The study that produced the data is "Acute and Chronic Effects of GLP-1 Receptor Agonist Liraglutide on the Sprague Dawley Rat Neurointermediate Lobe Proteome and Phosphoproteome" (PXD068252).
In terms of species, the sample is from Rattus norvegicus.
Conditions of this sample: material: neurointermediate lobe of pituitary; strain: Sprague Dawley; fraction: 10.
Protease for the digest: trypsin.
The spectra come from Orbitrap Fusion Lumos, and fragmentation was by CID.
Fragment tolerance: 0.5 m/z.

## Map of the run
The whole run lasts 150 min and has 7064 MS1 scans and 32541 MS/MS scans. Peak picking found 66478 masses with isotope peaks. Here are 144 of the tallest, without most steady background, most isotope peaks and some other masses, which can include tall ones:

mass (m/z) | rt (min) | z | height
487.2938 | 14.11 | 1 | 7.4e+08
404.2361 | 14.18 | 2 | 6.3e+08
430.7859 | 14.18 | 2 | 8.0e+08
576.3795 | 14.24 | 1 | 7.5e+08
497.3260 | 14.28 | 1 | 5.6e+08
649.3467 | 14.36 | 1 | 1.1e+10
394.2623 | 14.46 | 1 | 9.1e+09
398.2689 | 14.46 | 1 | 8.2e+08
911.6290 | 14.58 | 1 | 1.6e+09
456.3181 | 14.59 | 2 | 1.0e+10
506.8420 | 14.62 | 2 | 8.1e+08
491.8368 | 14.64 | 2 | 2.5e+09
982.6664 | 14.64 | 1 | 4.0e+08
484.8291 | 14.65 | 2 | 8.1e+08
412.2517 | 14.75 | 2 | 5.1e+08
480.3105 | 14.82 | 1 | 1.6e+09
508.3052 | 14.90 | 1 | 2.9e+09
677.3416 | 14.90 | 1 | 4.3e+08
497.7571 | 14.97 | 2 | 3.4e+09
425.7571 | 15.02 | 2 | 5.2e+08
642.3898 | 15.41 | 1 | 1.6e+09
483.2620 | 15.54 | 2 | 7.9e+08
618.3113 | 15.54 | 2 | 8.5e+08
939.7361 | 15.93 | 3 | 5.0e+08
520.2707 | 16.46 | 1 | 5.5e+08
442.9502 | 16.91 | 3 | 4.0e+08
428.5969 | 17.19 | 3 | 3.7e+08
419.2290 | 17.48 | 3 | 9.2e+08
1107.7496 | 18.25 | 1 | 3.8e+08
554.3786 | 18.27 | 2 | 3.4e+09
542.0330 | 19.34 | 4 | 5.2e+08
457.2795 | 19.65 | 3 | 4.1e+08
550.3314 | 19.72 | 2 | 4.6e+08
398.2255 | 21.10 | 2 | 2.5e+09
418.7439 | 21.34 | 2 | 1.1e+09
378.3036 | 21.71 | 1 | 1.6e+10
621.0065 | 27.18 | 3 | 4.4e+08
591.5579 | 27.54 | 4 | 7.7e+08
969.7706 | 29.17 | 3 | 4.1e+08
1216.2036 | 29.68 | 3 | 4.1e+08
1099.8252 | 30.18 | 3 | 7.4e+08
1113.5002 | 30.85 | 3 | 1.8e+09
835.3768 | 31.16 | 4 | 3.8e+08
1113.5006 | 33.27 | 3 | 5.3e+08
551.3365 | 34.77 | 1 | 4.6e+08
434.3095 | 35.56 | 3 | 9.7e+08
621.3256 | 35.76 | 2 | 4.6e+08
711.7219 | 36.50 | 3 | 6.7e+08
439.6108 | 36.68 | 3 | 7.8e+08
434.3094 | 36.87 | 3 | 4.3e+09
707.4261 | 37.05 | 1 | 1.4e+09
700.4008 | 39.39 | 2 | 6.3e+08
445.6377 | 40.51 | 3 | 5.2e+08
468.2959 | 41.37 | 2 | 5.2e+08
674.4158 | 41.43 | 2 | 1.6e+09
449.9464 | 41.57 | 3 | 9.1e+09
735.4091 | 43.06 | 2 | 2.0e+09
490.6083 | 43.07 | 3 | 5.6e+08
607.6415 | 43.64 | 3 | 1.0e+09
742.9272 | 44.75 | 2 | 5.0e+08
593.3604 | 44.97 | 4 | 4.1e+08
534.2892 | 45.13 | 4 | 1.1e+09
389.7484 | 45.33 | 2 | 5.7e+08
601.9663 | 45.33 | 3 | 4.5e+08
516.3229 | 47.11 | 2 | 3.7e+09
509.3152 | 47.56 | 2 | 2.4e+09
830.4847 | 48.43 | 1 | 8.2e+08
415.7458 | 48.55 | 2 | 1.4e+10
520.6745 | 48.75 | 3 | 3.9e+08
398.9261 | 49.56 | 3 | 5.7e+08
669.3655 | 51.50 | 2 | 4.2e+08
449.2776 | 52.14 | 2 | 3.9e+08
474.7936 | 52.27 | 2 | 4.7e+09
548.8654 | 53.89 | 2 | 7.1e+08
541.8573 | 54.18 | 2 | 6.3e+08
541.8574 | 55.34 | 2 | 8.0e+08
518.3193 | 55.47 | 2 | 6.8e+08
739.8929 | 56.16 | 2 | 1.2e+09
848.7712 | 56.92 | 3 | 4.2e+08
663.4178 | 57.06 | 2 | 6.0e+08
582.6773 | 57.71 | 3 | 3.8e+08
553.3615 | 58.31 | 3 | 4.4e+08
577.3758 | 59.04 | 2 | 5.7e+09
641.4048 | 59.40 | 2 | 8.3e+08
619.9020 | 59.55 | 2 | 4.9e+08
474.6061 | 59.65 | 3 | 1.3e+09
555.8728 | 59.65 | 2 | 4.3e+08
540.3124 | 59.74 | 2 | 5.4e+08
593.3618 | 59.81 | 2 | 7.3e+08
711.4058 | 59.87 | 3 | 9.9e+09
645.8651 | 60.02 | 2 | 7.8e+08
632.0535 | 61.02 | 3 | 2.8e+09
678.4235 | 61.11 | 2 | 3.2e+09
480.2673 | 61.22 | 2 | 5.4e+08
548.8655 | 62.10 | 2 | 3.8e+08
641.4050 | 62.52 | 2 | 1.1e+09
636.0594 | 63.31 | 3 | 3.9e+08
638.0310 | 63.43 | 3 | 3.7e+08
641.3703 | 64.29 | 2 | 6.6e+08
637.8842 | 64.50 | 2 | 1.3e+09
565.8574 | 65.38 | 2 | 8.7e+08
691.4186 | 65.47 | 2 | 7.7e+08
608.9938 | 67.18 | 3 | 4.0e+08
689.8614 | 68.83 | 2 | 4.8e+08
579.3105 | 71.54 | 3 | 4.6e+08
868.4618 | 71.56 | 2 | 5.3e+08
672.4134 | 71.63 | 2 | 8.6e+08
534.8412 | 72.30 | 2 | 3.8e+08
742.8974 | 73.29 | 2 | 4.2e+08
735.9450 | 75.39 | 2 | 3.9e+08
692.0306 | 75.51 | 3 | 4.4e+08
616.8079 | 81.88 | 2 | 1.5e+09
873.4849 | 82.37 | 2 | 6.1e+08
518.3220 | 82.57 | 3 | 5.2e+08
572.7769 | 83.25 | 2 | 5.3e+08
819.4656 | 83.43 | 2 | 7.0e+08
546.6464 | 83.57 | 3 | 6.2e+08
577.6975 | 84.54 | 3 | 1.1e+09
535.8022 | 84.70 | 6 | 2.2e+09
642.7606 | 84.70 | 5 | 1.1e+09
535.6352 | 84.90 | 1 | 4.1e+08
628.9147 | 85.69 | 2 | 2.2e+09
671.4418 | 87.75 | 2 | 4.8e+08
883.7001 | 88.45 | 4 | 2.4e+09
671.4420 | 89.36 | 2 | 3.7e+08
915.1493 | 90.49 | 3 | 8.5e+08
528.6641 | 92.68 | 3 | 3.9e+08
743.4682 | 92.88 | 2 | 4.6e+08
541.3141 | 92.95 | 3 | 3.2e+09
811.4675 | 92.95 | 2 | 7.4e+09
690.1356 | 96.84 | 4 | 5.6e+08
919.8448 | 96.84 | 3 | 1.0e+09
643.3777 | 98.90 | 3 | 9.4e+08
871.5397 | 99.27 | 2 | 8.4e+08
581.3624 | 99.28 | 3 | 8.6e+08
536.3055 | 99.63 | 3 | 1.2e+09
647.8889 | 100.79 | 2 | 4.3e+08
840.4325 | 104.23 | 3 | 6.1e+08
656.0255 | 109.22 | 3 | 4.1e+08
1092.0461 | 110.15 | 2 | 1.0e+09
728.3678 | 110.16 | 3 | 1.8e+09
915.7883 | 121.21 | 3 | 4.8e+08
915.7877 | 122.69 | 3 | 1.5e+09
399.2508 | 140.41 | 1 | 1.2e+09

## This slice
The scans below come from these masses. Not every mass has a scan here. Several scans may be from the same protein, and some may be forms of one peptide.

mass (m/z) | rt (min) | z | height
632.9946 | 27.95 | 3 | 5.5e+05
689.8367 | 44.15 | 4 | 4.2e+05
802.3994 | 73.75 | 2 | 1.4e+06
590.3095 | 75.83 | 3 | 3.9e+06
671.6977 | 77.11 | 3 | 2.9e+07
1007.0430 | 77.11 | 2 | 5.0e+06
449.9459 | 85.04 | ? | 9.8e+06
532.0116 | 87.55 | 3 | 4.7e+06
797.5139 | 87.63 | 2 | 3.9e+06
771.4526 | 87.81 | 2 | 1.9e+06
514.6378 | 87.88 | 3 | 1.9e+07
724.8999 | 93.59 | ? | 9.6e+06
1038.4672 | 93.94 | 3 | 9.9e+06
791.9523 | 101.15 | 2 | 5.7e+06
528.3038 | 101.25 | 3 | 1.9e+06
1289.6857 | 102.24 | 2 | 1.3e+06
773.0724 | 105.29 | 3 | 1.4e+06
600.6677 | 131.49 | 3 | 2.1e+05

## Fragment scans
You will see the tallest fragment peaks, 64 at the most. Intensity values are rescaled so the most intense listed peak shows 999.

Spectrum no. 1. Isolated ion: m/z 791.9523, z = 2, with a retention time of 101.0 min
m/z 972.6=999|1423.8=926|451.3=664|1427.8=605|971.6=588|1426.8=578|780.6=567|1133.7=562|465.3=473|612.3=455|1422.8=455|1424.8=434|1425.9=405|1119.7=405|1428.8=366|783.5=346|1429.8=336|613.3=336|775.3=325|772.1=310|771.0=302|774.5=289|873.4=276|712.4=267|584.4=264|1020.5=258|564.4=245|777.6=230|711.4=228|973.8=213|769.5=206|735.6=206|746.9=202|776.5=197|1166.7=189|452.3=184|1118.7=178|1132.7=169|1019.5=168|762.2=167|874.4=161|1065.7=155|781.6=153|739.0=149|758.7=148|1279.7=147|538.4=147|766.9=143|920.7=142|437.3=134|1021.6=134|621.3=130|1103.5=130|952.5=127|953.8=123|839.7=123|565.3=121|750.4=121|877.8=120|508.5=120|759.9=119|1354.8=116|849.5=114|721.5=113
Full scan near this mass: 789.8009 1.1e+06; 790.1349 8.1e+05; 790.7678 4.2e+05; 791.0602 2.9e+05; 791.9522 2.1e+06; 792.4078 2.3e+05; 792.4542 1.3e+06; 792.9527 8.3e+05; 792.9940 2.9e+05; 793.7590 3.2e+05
Putative IDs: {"(tmtpro)-C(cam)FPYFLK(tmtpro)": "99%"}
Protein: Thiol methyltransferase 1A (Tmt1a, Q3KRE2)
Ion assignments: 451.3 y1, 564.4 y2, 711.4 y3, 971.6 y5, 1118.7 y6, 465.3 b1, 612.3 b2, 1019.5 b5, 1132.7 b6, 437.3 a1, 584.4 a2, 452.3 y1 isotope, 565.3 y2 isotope

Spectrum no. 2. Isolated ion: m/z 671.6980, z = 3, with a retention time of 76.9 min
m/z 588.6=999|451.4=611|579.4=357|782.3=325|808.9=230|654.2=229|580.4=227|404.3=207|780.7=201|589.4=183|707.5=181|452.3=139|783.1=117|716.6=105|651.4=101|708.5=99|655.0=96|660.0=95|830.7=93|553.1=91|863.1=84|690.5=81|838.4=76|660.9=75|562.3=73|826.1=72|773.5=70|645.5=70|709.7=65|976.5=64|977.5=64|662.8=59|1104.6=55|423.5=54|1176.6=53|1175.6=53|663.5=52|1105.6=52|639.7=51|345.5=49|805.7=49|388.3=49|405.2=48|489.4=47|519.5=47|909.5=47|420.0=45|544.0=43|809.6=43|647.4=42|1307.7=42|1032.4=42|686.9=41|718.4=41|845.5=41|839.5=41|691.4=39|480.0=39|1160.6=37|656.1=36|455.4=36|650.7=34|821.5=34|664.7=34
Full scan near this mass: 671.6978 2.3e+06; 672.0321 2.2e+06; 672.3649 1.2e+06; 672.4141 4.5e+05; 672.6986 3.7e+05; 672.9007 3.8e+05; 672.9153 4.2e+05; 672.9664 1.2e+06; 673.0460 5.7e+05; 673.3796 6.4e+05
Putative IDs: {"(tmtpro)-VPENTMQAMQQK(tmtpro)": "99%"}
Protein: Alpha-actinin-1 (Actn1, Q9Z1P2)
Ion assignments: 451.4 y1, 579.4 y2, 707.5 y3, 838.4 y4, 909.5 y5, 455.4 y5^2+, 519.5 y6^2+, 404.3 b1, 845.5 b5, 976.5 b6, 1104.6 b7, 553.1 b7^2+, 1175.6 b8, 588.6 b8^2+, 654.2 b9^2+, 782.3 b11^2+, 690.5 y3-NH3, 821.5 y4-NH3, 405.2 b1 isotope, 452.3 y1 isotope, 691.4 y3-NH3 isotope, 708.5 y3 isotope, 839.5 y4 isotope

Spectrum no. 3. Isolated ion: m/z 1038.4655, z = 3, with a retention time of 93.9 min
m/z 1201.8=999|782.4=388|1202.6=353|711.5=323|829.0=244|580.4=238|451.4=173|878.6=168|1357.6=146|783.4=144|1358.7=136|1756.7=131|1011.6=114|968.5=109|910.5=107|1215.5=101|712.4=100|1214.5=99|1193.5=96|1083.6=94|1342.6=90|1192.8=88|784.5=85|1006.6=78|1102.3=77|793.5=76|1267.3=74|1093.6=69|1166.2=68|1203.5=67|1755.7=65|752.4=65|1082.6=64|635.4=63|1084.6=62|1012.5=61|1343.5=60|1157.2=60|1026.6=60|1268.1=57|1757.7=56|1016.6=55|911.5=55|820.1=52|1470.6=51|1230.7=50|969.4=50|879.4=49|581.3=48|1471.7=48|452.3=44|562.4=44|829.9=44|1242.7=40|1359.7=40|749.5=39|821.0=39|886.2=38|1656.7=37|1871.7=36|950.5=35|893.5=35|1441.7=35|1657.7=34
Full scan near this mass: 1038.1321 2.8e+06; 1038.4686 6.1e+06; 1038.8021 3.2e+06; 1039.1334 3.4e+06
Putative IDs: {"(tmtpro)-NADM(ox)SEDMQQDAVDC(cam)ATQAMEK(tmtpro) via the M+1 peak": "35%", "(tmtpro)-NADM(ox)SEDMQ(deam)QDAVDC(cam)ATQAMEK(tmtpro)": "20%", "(tmtpro)-NADM(ox)SEDMQQ(deam)DAVDC(cam)ATQAMEK(tmtpro)": "15%", "(tmtpro)-N(deam)ADM(ox)SEDMQQDAVDC(cam)ATQAMEK(tmtpro)": "10%", "other": "20%"}
Protein: Dynein light chain 2, cytoplasmic (Dynll2, Q78P75)
Ion assignments (first sequence): 451.4 y1, 580.4 y2, 711.5 y3, 782.4 y4, 910.5 y5, 1011.6 y6, 1082.6 y7, 1242.7 y8, 1357.6 y9, 886.2 y13^2+, 752.4 b4, 968.5 b6, 1083.6 b7, 1214.5 b8, 1342.6 b9, 1470.6 b10, 793.5 b11^2+, 1656.7 b12, 829.0 b12^2+, 1755.7 b13, 878.6 b13^2+, 1166.2 b18^2+, 1201.8 b19^2+, 562.4 y2-H2O, 893.5 y5-NH3, 452.3 y1 isotope, 581.3 y2 isotope, 712.4 y3 isotope, 783.4 y4 isotope, 911.5 y5 isotope, 969.4 b6 isotope, 1012.5 y6 isotope, 1084.6 b7 isotope, 1343.5 b9 isotope, 1358.7 y9 isotope, 1471.7 b10 isotope, 1657.7 b12 isotope

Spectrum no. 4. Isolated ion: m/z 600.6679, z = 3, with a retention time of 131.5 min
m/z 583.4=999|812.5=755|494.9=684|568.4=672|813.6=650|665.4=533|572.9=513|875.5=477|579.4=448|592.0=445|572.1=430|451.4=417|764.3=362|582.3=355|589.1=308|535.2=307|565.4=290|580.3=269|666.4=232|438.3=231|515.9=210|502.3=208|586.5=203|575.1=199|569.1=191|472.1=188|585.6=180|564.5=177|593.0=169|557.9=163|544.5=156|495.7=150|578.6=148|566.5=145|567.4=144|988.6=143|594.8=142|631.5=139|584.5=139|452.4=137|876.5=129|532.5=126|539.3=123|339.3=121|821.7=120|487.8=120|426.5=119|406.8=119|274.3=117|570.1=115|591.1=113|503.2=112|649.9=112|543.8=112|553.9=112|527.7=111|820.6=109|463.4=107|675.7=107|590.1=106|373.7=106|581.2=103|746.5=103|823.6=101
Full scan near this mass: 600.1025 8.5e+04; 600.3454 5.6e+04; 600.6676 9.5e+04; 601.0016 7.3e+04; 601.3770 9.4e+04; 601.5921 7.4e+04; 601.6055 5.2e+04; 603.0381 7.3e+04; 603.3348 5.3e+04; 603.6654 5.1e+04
Putative IDs: {"(tmtpro)-INVN(deam)EIFYDLVR": "95%"}
Protein: Ras-related protein Rap-1A (Rap1a, P62836) (or a close relative)
Ion assignments: 274.3 y2, 502.3 y4, 665.4 y5, 812.5 y6, 406.8 y6^2+, 463.4 y7^2+, 527.7 y8^2+, 585.6 y9^2+, 532.5 b2, 631.5 b3, 746.5 b4, 875.5 b5, 988.6 b6, 494.9 b6^2+, 568.4 b7^2+, 649.9 b8^2+, 764.3 b10^2+, 594.8 precursor-H2O^3+, 666.4 y5 isotope, 876.5 b5 isotope

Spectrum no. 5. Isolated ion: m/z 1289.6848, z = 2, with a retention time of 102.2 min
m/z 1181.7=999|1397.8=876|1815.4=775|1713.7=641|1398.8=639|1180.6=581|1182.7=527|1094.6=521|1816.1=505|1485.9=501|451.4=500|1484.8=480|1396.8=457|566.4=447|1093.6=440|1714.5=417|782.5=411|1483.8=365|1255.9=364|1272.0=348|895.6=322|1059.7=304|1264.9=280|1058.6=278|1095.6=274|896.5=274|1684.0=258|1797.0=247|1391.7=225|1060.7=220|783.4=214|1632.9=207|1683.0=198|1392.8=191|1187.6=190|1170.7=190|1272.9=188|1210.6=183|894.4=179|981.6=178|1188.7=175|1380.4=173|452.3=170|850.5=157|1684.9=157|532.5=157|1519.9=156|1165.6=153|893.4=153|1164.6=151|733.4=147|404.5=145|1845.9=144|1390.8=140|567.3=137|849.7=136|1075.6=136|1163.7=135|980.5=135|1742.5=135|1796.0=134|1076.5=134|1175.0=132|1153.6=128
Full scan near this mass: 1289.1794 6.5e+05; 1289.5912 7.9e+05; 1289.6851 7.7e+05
Putative IDs: {"(tmtpro)-VQSNC(cam)SLSPIQ(deam)YLTDDK(tmtpro) via the M+1 peak": "55%", "(tmtpro)-VQSNC(cam)SLSPIQYLTDDK(tmtpro) via the M+2 peak": "30%"}
The extra dalton could be deamidation or an isotope peak.
Protein: von Willebrand factor A domain-containing protein 5A (Vwa5a, Q75WE7)
Ion assignments (first sequence): 451.4 y1, 566.4 y2, 782.5 y4, 895.6 y5, 1058.6 y6, 1187.6 y7, 1397.8 y9, 1484.8 y10, 1684.9 y12, 404.5 b1, 532.5 b2, 733.4 b4, 893.4 b5, 980.5 b6, 1093.6 b7, 1180.6 b8, 1390.8 b10, 1519.9 b11, 1683.0 b12, 1796.0 b13, 1170.7 y7-NH3, 1075.6 b7-H2O, 452.3 y1 isotope, 567.3 y2 isotope, 783.4 y4 isotope, 1188.7 y7 isotope, 1398.8 y9 isotope, 1485.9 y10 isotope, 1684.0 b12 isotope

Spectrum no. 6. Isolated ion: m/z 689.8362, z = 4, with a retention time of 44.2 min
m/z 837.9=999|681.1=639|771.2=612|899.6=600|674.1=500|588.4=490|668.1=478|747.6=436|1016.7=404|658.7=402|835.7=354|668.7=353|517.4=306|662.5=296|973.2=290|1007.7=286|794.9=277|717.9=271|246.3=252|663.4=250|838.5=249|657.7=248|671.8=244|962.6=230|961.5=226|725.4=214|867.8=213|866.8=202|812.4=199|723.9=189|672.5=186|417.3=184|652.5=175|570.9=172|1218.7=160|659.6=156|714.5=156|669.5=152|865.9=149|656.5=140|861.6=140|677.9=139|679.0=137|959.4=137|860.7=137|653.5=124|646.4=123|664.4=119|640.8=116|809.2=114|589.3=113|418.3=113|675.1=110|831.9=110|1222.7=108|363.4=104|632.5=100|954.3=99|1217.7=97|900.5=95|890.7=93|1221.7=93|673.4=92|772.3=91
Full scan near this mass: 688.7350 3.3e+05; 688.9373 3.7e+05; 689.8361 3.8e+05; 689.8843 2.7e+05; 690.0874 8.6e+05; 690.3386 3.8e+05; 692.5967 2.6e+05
Putative IDs: {"(tmtpro)-QTEGTYRPSSEEQFSHAAAEAR": "99%"}
Protein: Crumbs cell polarity complex component 3 (Crb3, A0A0G2JY65)
Ion assignments: 246.3 y2, 517.4 y5, 588.4 y6, 725.4 y7, 363.4 y7^2+, 812.4 y8, 809.2 y15^2+, 570.9 b7^2+, 771.2 b11^2+, 835.7 b12^2+, 899.6 b13^2+, 973.2 b14^2+, 1016.7 b15^2+, 723.9 b16^3+, 747.6 b17^3+, 794.9 b19^3+, 837.9 b20^3+, 890.7 b13-H2O^2+, 1007.7 b15-H2O^2+, 646.4 b3-NH3 or y17^3+, 589.3 y6 isotope

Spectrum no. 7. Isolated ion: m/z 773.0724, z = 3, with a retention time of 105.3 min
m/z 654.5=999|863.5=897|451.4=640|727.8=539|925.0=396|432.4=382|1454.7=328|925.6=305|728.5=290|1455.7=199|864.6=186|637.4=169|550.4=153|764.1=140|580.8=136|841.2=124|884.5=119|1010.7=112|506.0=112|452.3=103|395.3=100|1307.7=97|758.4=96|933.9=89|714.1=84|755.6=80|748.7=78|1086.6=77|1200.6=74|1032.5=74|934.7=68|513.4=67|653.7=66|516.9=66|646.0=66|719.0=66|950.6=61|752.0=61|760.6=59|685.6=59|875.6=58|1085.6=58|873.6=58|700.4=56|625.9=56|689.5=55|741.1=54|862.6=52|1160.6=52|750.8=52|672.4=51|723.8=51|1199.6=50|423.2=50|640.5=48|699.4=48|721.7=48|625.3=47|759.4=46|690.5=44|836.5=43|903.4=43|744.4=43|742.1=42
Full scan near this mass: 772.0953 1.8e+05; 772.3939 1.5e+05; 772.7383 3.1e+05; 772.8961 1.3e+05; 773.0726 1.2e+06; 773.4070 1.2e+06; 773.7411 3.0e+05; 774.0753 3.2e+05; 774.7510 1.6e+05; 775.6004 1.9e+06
Putative IDs: {"(tmtpro)-GFGSSYEQFFPESVK(tmtpro)": "99%"}
Protein: von Willebrand factor A domain-containing protein 5A (Vwa5a, Q75WE7)
Ion assignments: 451.4 y1, 550.4 y2, 637.4 y3, 863.5 y5, 432.4 y5^2+, 1010.7 y6, 506.0 y6^2+, 903.4 b6, 1032.5 b7, 516.9 b7^2+, 1160.6 b8, 580.8 b8^2+, 1307.7 b9, 654.5 b9^2+, 1454.7 b10, 727.8 b10^2+, 841.2 b12^2+, 884.5 b13^2+, 933.9 b14^2+, 719.0 b10-H2O^2+, 925.0 b14-H2O^2+, 452.3 y1 isotope, 864.6 y5 isotope, 1455.7 b10 isotope

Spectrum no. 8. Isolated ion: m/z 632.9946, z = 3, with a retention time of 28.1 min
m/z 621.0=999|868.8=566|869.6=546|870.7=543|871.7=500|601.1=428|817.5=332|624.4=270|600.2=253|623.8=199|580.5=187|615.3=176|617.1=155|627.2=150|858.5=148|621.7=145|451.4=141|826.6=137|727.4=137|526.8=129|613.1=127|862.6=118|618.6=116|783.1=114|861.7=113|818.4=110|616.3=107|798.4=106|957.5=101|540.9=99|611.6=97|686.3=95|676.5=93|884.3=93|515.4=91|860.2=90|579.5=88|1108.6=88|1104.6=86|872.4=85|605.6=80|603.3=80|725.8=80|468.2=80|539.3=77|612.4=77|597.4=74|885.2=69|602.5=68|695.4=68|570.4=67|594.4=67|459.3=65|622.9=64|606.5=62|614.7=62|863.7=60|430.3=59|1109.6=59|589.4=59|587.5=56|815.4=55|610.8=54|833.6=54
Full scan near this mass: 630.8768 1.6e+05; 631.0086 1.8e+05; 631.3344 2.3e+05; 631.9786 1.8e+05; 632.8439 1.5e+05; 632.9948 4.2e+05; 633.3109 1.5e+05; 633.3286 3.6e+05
Putative IDs: {"(tmtpro)-RAPQC(cam)YPSSVNSAR": "99%"}
Protein: CCR4-NOT transcription complex subunit 10 (Cnot10, Q5XIA4)
Ion assignments: 817.5 y8, 459.3 b5^2+, 540.9 b6^2+, 589.4 b7^2+, 676.5 b9^2+, 725.8 b10^2+, 783.1 b11^2+, 826.6 b12^2+, 430.3 y4-NH3, 615.3 y6-H2O, 580.5 b7-H2O^2+, 627.2 precursor-H2O^3+, 818.4 y8 isotope

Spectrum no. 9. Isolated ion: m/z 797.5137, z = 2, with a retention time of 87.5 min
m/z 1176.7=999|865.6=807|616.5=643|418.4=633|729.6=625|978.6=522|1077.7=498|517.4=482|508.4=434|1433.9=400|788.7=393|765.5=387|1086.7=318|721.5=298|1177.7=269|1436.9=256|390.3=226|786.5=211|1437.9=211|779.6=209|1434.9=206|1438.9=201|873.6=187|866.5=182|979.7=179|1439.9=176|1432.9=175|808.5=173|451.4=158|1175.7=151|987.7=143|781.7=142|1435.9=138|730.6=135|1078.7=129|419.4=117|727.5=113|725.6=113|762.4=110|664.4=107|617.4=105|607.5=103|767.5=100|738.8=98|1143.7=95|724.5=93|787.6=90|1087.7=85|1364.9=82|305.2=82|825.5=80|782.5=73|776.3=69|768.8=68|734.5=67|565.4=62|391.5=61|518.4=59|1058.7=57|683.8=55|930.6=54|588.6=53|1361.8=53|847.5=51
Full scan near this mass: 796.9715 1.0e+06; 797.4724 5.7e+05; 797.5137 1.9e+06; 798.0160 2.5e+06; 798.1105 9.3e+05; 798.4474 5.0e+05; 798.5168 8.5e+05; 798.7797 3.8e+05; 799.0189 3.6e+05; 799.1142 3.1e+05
Putative IDs: {"(tmtpro)-LVVLGSGGVGK(tmtpro)": "99%"}
Protein: Ras-related protein Rap-1A (Rap1a, P62836) (or a close relative)
Ion assignments: 451.4 y1, 508.4 y2, 607.5 y3, 664.4 y4, 721.5 y5, 808.5 y6, 865.6 y7, 978.6 y8, 1077.7 y9, 1176.7 y10, 418.4 b1, 517.4 b2, 616.5 b3, 729.6 b4, 786.5 b5, 873.6 b6, 930.6 b7, 987.7 b8, 1086.7 b9, 1143.7 b10, 847.5 y7-H2O, 390.3 a1, 588.6 a3, 1058.7 a9, 788.7 precursor-H2O^2+, 419.4 b1 isotope, 518.4 b2 isotope, 617.4 b3 isotope, 730.6 b4 isotope, 787.6 b5 isotope, 866.5 y7 isotope, 979.7 y8 isotope, 1078.7 y9 isotope, 1087.7 b9 isotope, 1177.7 y10 isotope

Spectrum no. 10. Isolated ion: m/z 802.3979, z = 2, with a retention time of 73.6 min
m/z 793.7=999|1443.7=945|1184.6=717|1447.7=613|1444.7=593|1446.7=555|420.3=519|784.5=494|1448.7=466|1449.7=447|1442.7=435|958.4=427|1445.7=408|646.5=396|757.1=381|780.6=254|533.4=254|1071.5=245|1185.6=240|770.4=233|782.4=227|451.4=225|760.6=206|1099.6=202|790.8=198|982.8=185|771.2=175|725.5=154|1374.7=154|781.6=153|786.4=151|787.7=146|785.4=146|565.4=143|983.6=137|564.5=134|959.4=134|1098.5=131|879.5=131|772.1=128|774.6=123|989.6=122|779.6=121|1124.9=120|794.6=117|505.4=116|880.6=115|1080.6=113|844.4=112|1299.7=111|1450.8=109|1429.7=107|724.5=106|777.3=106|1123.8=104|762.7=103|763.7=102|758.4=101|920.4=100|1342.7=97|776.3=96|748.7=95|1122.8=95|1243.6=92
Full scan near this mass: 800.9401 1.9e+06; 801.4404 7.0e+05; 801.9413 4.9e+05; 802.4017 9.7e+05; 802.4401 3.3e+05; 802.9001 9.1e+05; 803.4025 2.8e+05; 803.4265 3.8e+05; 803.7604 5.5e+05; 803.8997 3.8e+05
Putative IDs: {"(tmtpro)-DLINC(cam)C(cam)YVSR": "99%"}
Protein: F-box only protein 3 (Fbxo3, D4ABP9)
Ion assignments: 844.4 y6, 958.4 y7, 1071.5 y8, 1184.6 y9, 420.3 b1, 533.4 b2, 646.5 b3, 760.6 b4, 920.4 b5, 1080.6 b6, 1243.6 b7, 1342.7 b8, 1429.7 b9, 505.4 a2, 793.7 precursor-H2O^2+, 959.4 y7 isotope, 1185.6 y9 isotope

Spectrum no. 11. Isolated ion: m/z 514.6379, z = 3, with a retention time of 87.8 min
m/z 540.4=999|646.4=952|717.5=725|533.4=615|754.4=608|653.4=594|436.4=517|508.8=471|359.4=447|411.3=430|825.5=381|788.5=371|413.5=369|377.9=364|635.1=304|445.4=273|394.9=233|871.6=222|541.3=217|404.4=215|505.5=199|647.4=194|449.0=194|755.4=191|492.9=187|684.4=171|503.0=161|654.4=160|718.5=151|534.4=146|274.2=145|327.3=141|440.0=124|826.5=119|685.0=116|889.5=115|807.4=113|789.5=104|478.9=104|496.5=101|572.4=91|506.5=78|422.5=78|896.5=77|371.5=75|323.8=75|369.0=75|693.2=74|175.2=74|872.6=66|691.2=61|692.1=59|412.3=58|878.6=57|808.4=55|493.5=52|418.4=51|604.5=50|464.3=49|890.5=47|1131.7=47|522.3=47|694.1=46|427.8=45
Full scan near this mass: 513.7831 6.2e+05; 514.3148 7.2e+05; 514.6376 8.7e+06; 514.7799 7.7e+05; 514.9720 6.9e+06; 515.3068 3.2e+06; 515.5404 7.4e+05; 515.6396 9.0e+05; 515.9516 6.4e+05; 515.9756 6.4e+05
Putative IDs: {"(tmtpro)-IDIAATLEHVR": "99%"}
Protein: Receptor-type tyrosine-protein phosphatase-like N (Ptprn, Q63259)
Ion assignments: 175.2 y1, 274.2 y2, 411.3 y3, 540.4 y4, 653.4 y5, 327.3 y5^2+, 754.4 y6, 377.9 y6^2+, 825.5 y7, 413.5 y7^2+, 896.5 y8, 449.0 y8^2+, 505.5 y9^2+, 418.4 b1, 533.4 b2, 646.4 b3, 717.5 b4, 359.4 b4^2+, 788.5 b5, 394.9 b5^2+, 889.5 b6, 445.4 b6^2+, 1131.7 b8, 635.1 b9^2+, 684.4 b10^2+, 522.3 y4-H2O, 404.4 y7-H2O^2+, 878.6 y8-H2O, 440.0 y8-H2O^2+, 496.5 y9-H2O^2+, 871.6 b6-H2O, 436.4 b6-H2O^2+, 492.9 b7-H2O^2+, 508.8 precursor-H2O^3+, 412.3 y3 isotope, 534.4 b2 isotope, 541.3 y4 isotope, 647.4 b3 isotope, 654.4 y5 isotope, 718.5 b4 isotope, 755.4 y6 isotope, 789.5 b5 isotope, 826.5 y7 isotope, 872.6 b6-H2O isotope, 890.5 b6 isotope

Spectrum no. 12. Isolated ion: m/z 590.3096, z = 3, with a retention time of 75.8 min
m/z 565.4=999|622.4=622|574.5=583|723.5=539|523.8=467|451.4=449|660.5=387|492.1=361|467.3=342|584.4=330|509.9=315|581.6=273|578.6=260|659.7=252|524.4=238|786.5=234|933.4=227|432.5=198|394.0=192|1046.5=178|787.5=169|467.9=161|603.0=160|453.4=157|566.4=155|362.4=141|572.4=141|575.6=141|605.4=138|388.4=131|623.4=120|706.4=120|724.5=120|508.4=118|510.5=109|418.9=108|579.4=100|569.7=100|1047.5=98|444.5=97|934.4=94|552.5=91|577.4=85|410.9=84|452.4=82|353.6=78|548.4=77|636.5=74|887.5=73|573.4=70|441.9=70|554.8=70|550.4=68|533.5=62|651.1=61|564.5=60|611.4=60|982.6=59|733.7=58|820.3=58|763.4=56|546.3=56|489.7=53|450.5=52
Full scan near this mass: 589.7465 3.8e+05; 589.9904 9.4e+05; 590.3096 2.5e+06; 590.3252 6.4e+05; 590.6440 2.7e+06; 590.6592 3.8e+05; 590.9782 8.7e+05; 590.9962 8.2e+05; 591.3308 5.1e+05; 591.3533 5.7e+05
Putative IDs: {"(ac)-MEHHWGLITGNK(tmtpro)": "99%"}
Protein: von Willebrand factor A domain-containing protein 5A (Vwa5a, Q75WE7)
Ion assignments: 451.4 y1, 565.4 y2, 622.4 y3, 723.5 y4, 362.4 y4^2+, 418.9 y5^2+, 577.4 b4, 763.4 b5, 820.3 b6, 410.9 b6^2+, 933.4 b7, 467.3 b7^2+, 1046.5 b8, 523.8 b8^2+, 574.5 b9^2+, 603.0 b10^2+, 659.7 b11^2+, 548.4 y2-NH3, 605.4 y3-NH3, 706.4 y4-NH3, 584.4 precursor-H2O^3+, 452.4 y1 isotope, 566.4 y2 isotope, 623.4 y3 isotope, 724.5 y4 isotope, 934.4 b7 isotope, 1047.5 b8 isotope

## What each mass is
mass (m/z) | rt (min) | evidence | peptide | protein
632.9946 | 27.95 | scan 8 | (tmtpro)-RAPQC(cam)YPSSVNSAR | Cnot10
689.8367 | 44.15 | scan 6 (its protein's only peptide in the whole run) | (tmtpro)-QTEGTYRPSSEEQFSHAAAEAR | Crb3 (rests on one peptide)
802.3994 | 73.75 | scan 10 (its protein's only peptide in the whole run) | (tmtpro)-DLINC(cam)C(cam)YVSR | Fbxo3 (rests on one peptide)
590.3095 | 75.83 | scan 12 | (ac)-MEHHWGLITGNK(tmtpro) | Vwa5a
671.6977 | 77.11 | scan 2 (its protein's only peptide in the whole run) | (tmtpro)-VPENTMQAMQQK(tmtpro) | Actn1 (rests on one peptide)
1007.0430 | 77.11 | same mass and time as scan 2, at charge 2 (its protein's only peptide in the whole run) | (tmtpro)-VPENTMQAMQQK(tmtpro) | Actn1 (rests on one peptide)
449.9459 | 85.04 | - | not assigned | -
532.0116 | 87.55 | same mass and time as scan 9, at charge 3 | (tmtpro)-LVVLGSGGVGK(tmtpro) | Rap1a (or a close relative)
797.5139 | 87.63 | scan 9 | (tmtpro)-LVVLGSGGVGK(tmtpro) | Rap1a (or a close relative)
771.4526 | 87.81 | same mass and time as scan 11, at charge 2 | (tmtpro)-IDIAATLEHVR | Ptprn
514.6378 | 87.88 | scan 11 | (tmtpro)-IDIAATLEHVR | Ptprn
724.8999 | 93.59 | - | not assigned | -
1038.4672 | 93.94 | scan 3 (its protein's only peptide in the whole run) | (tmtpro)-NADM(ox)SEDMQQDAVDC(cam)ATQAMEK(tmtpro) via the M+1 peak (modification uncertain) | Dynll2 (rests on one peptide)
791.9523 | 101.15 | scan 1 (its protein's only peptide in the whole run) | (tmtpro)-C(cam)FPYFLK(tmtpro) | Tmt1a (rests on one peptide)
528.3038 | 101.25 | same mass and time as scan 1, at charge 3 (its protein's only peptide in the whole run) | (tmtpro)-C(cam)FPYFLK(tmtpro) | Tmt1a (rests on one peptide)
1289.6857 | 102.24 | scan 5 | (tmtpro)-VQSNC(cam)SLSPIQ(deam)YLTDDK(tmtpro) via the M+1 peak (uncertain) | Vwa5a
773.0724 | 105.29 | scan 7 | (tmtpro)-GFGSSYEQFFPESVK(tmtpro) | Vwa5a
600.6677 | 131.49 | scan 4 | (tmtpro)-INVN(deam)EIFYDLVR | Rap1a (or a close relative)

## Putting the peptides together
- Scans 4 and 9: 2 peptides of Ras-related protein Rap-1A (Rap1a, P62836). These scans cover residues 6-16 and 152-163 of its 184 residues. Each could also come from a close relative.
- Scans 5, 7 and 12: 3 peptides of von Willebrand factor A domain-containing protein 5A (Vwa5a, Q75WE7). These scans cover residues 1-12, 195-211 and 330-344 of its 822 residues.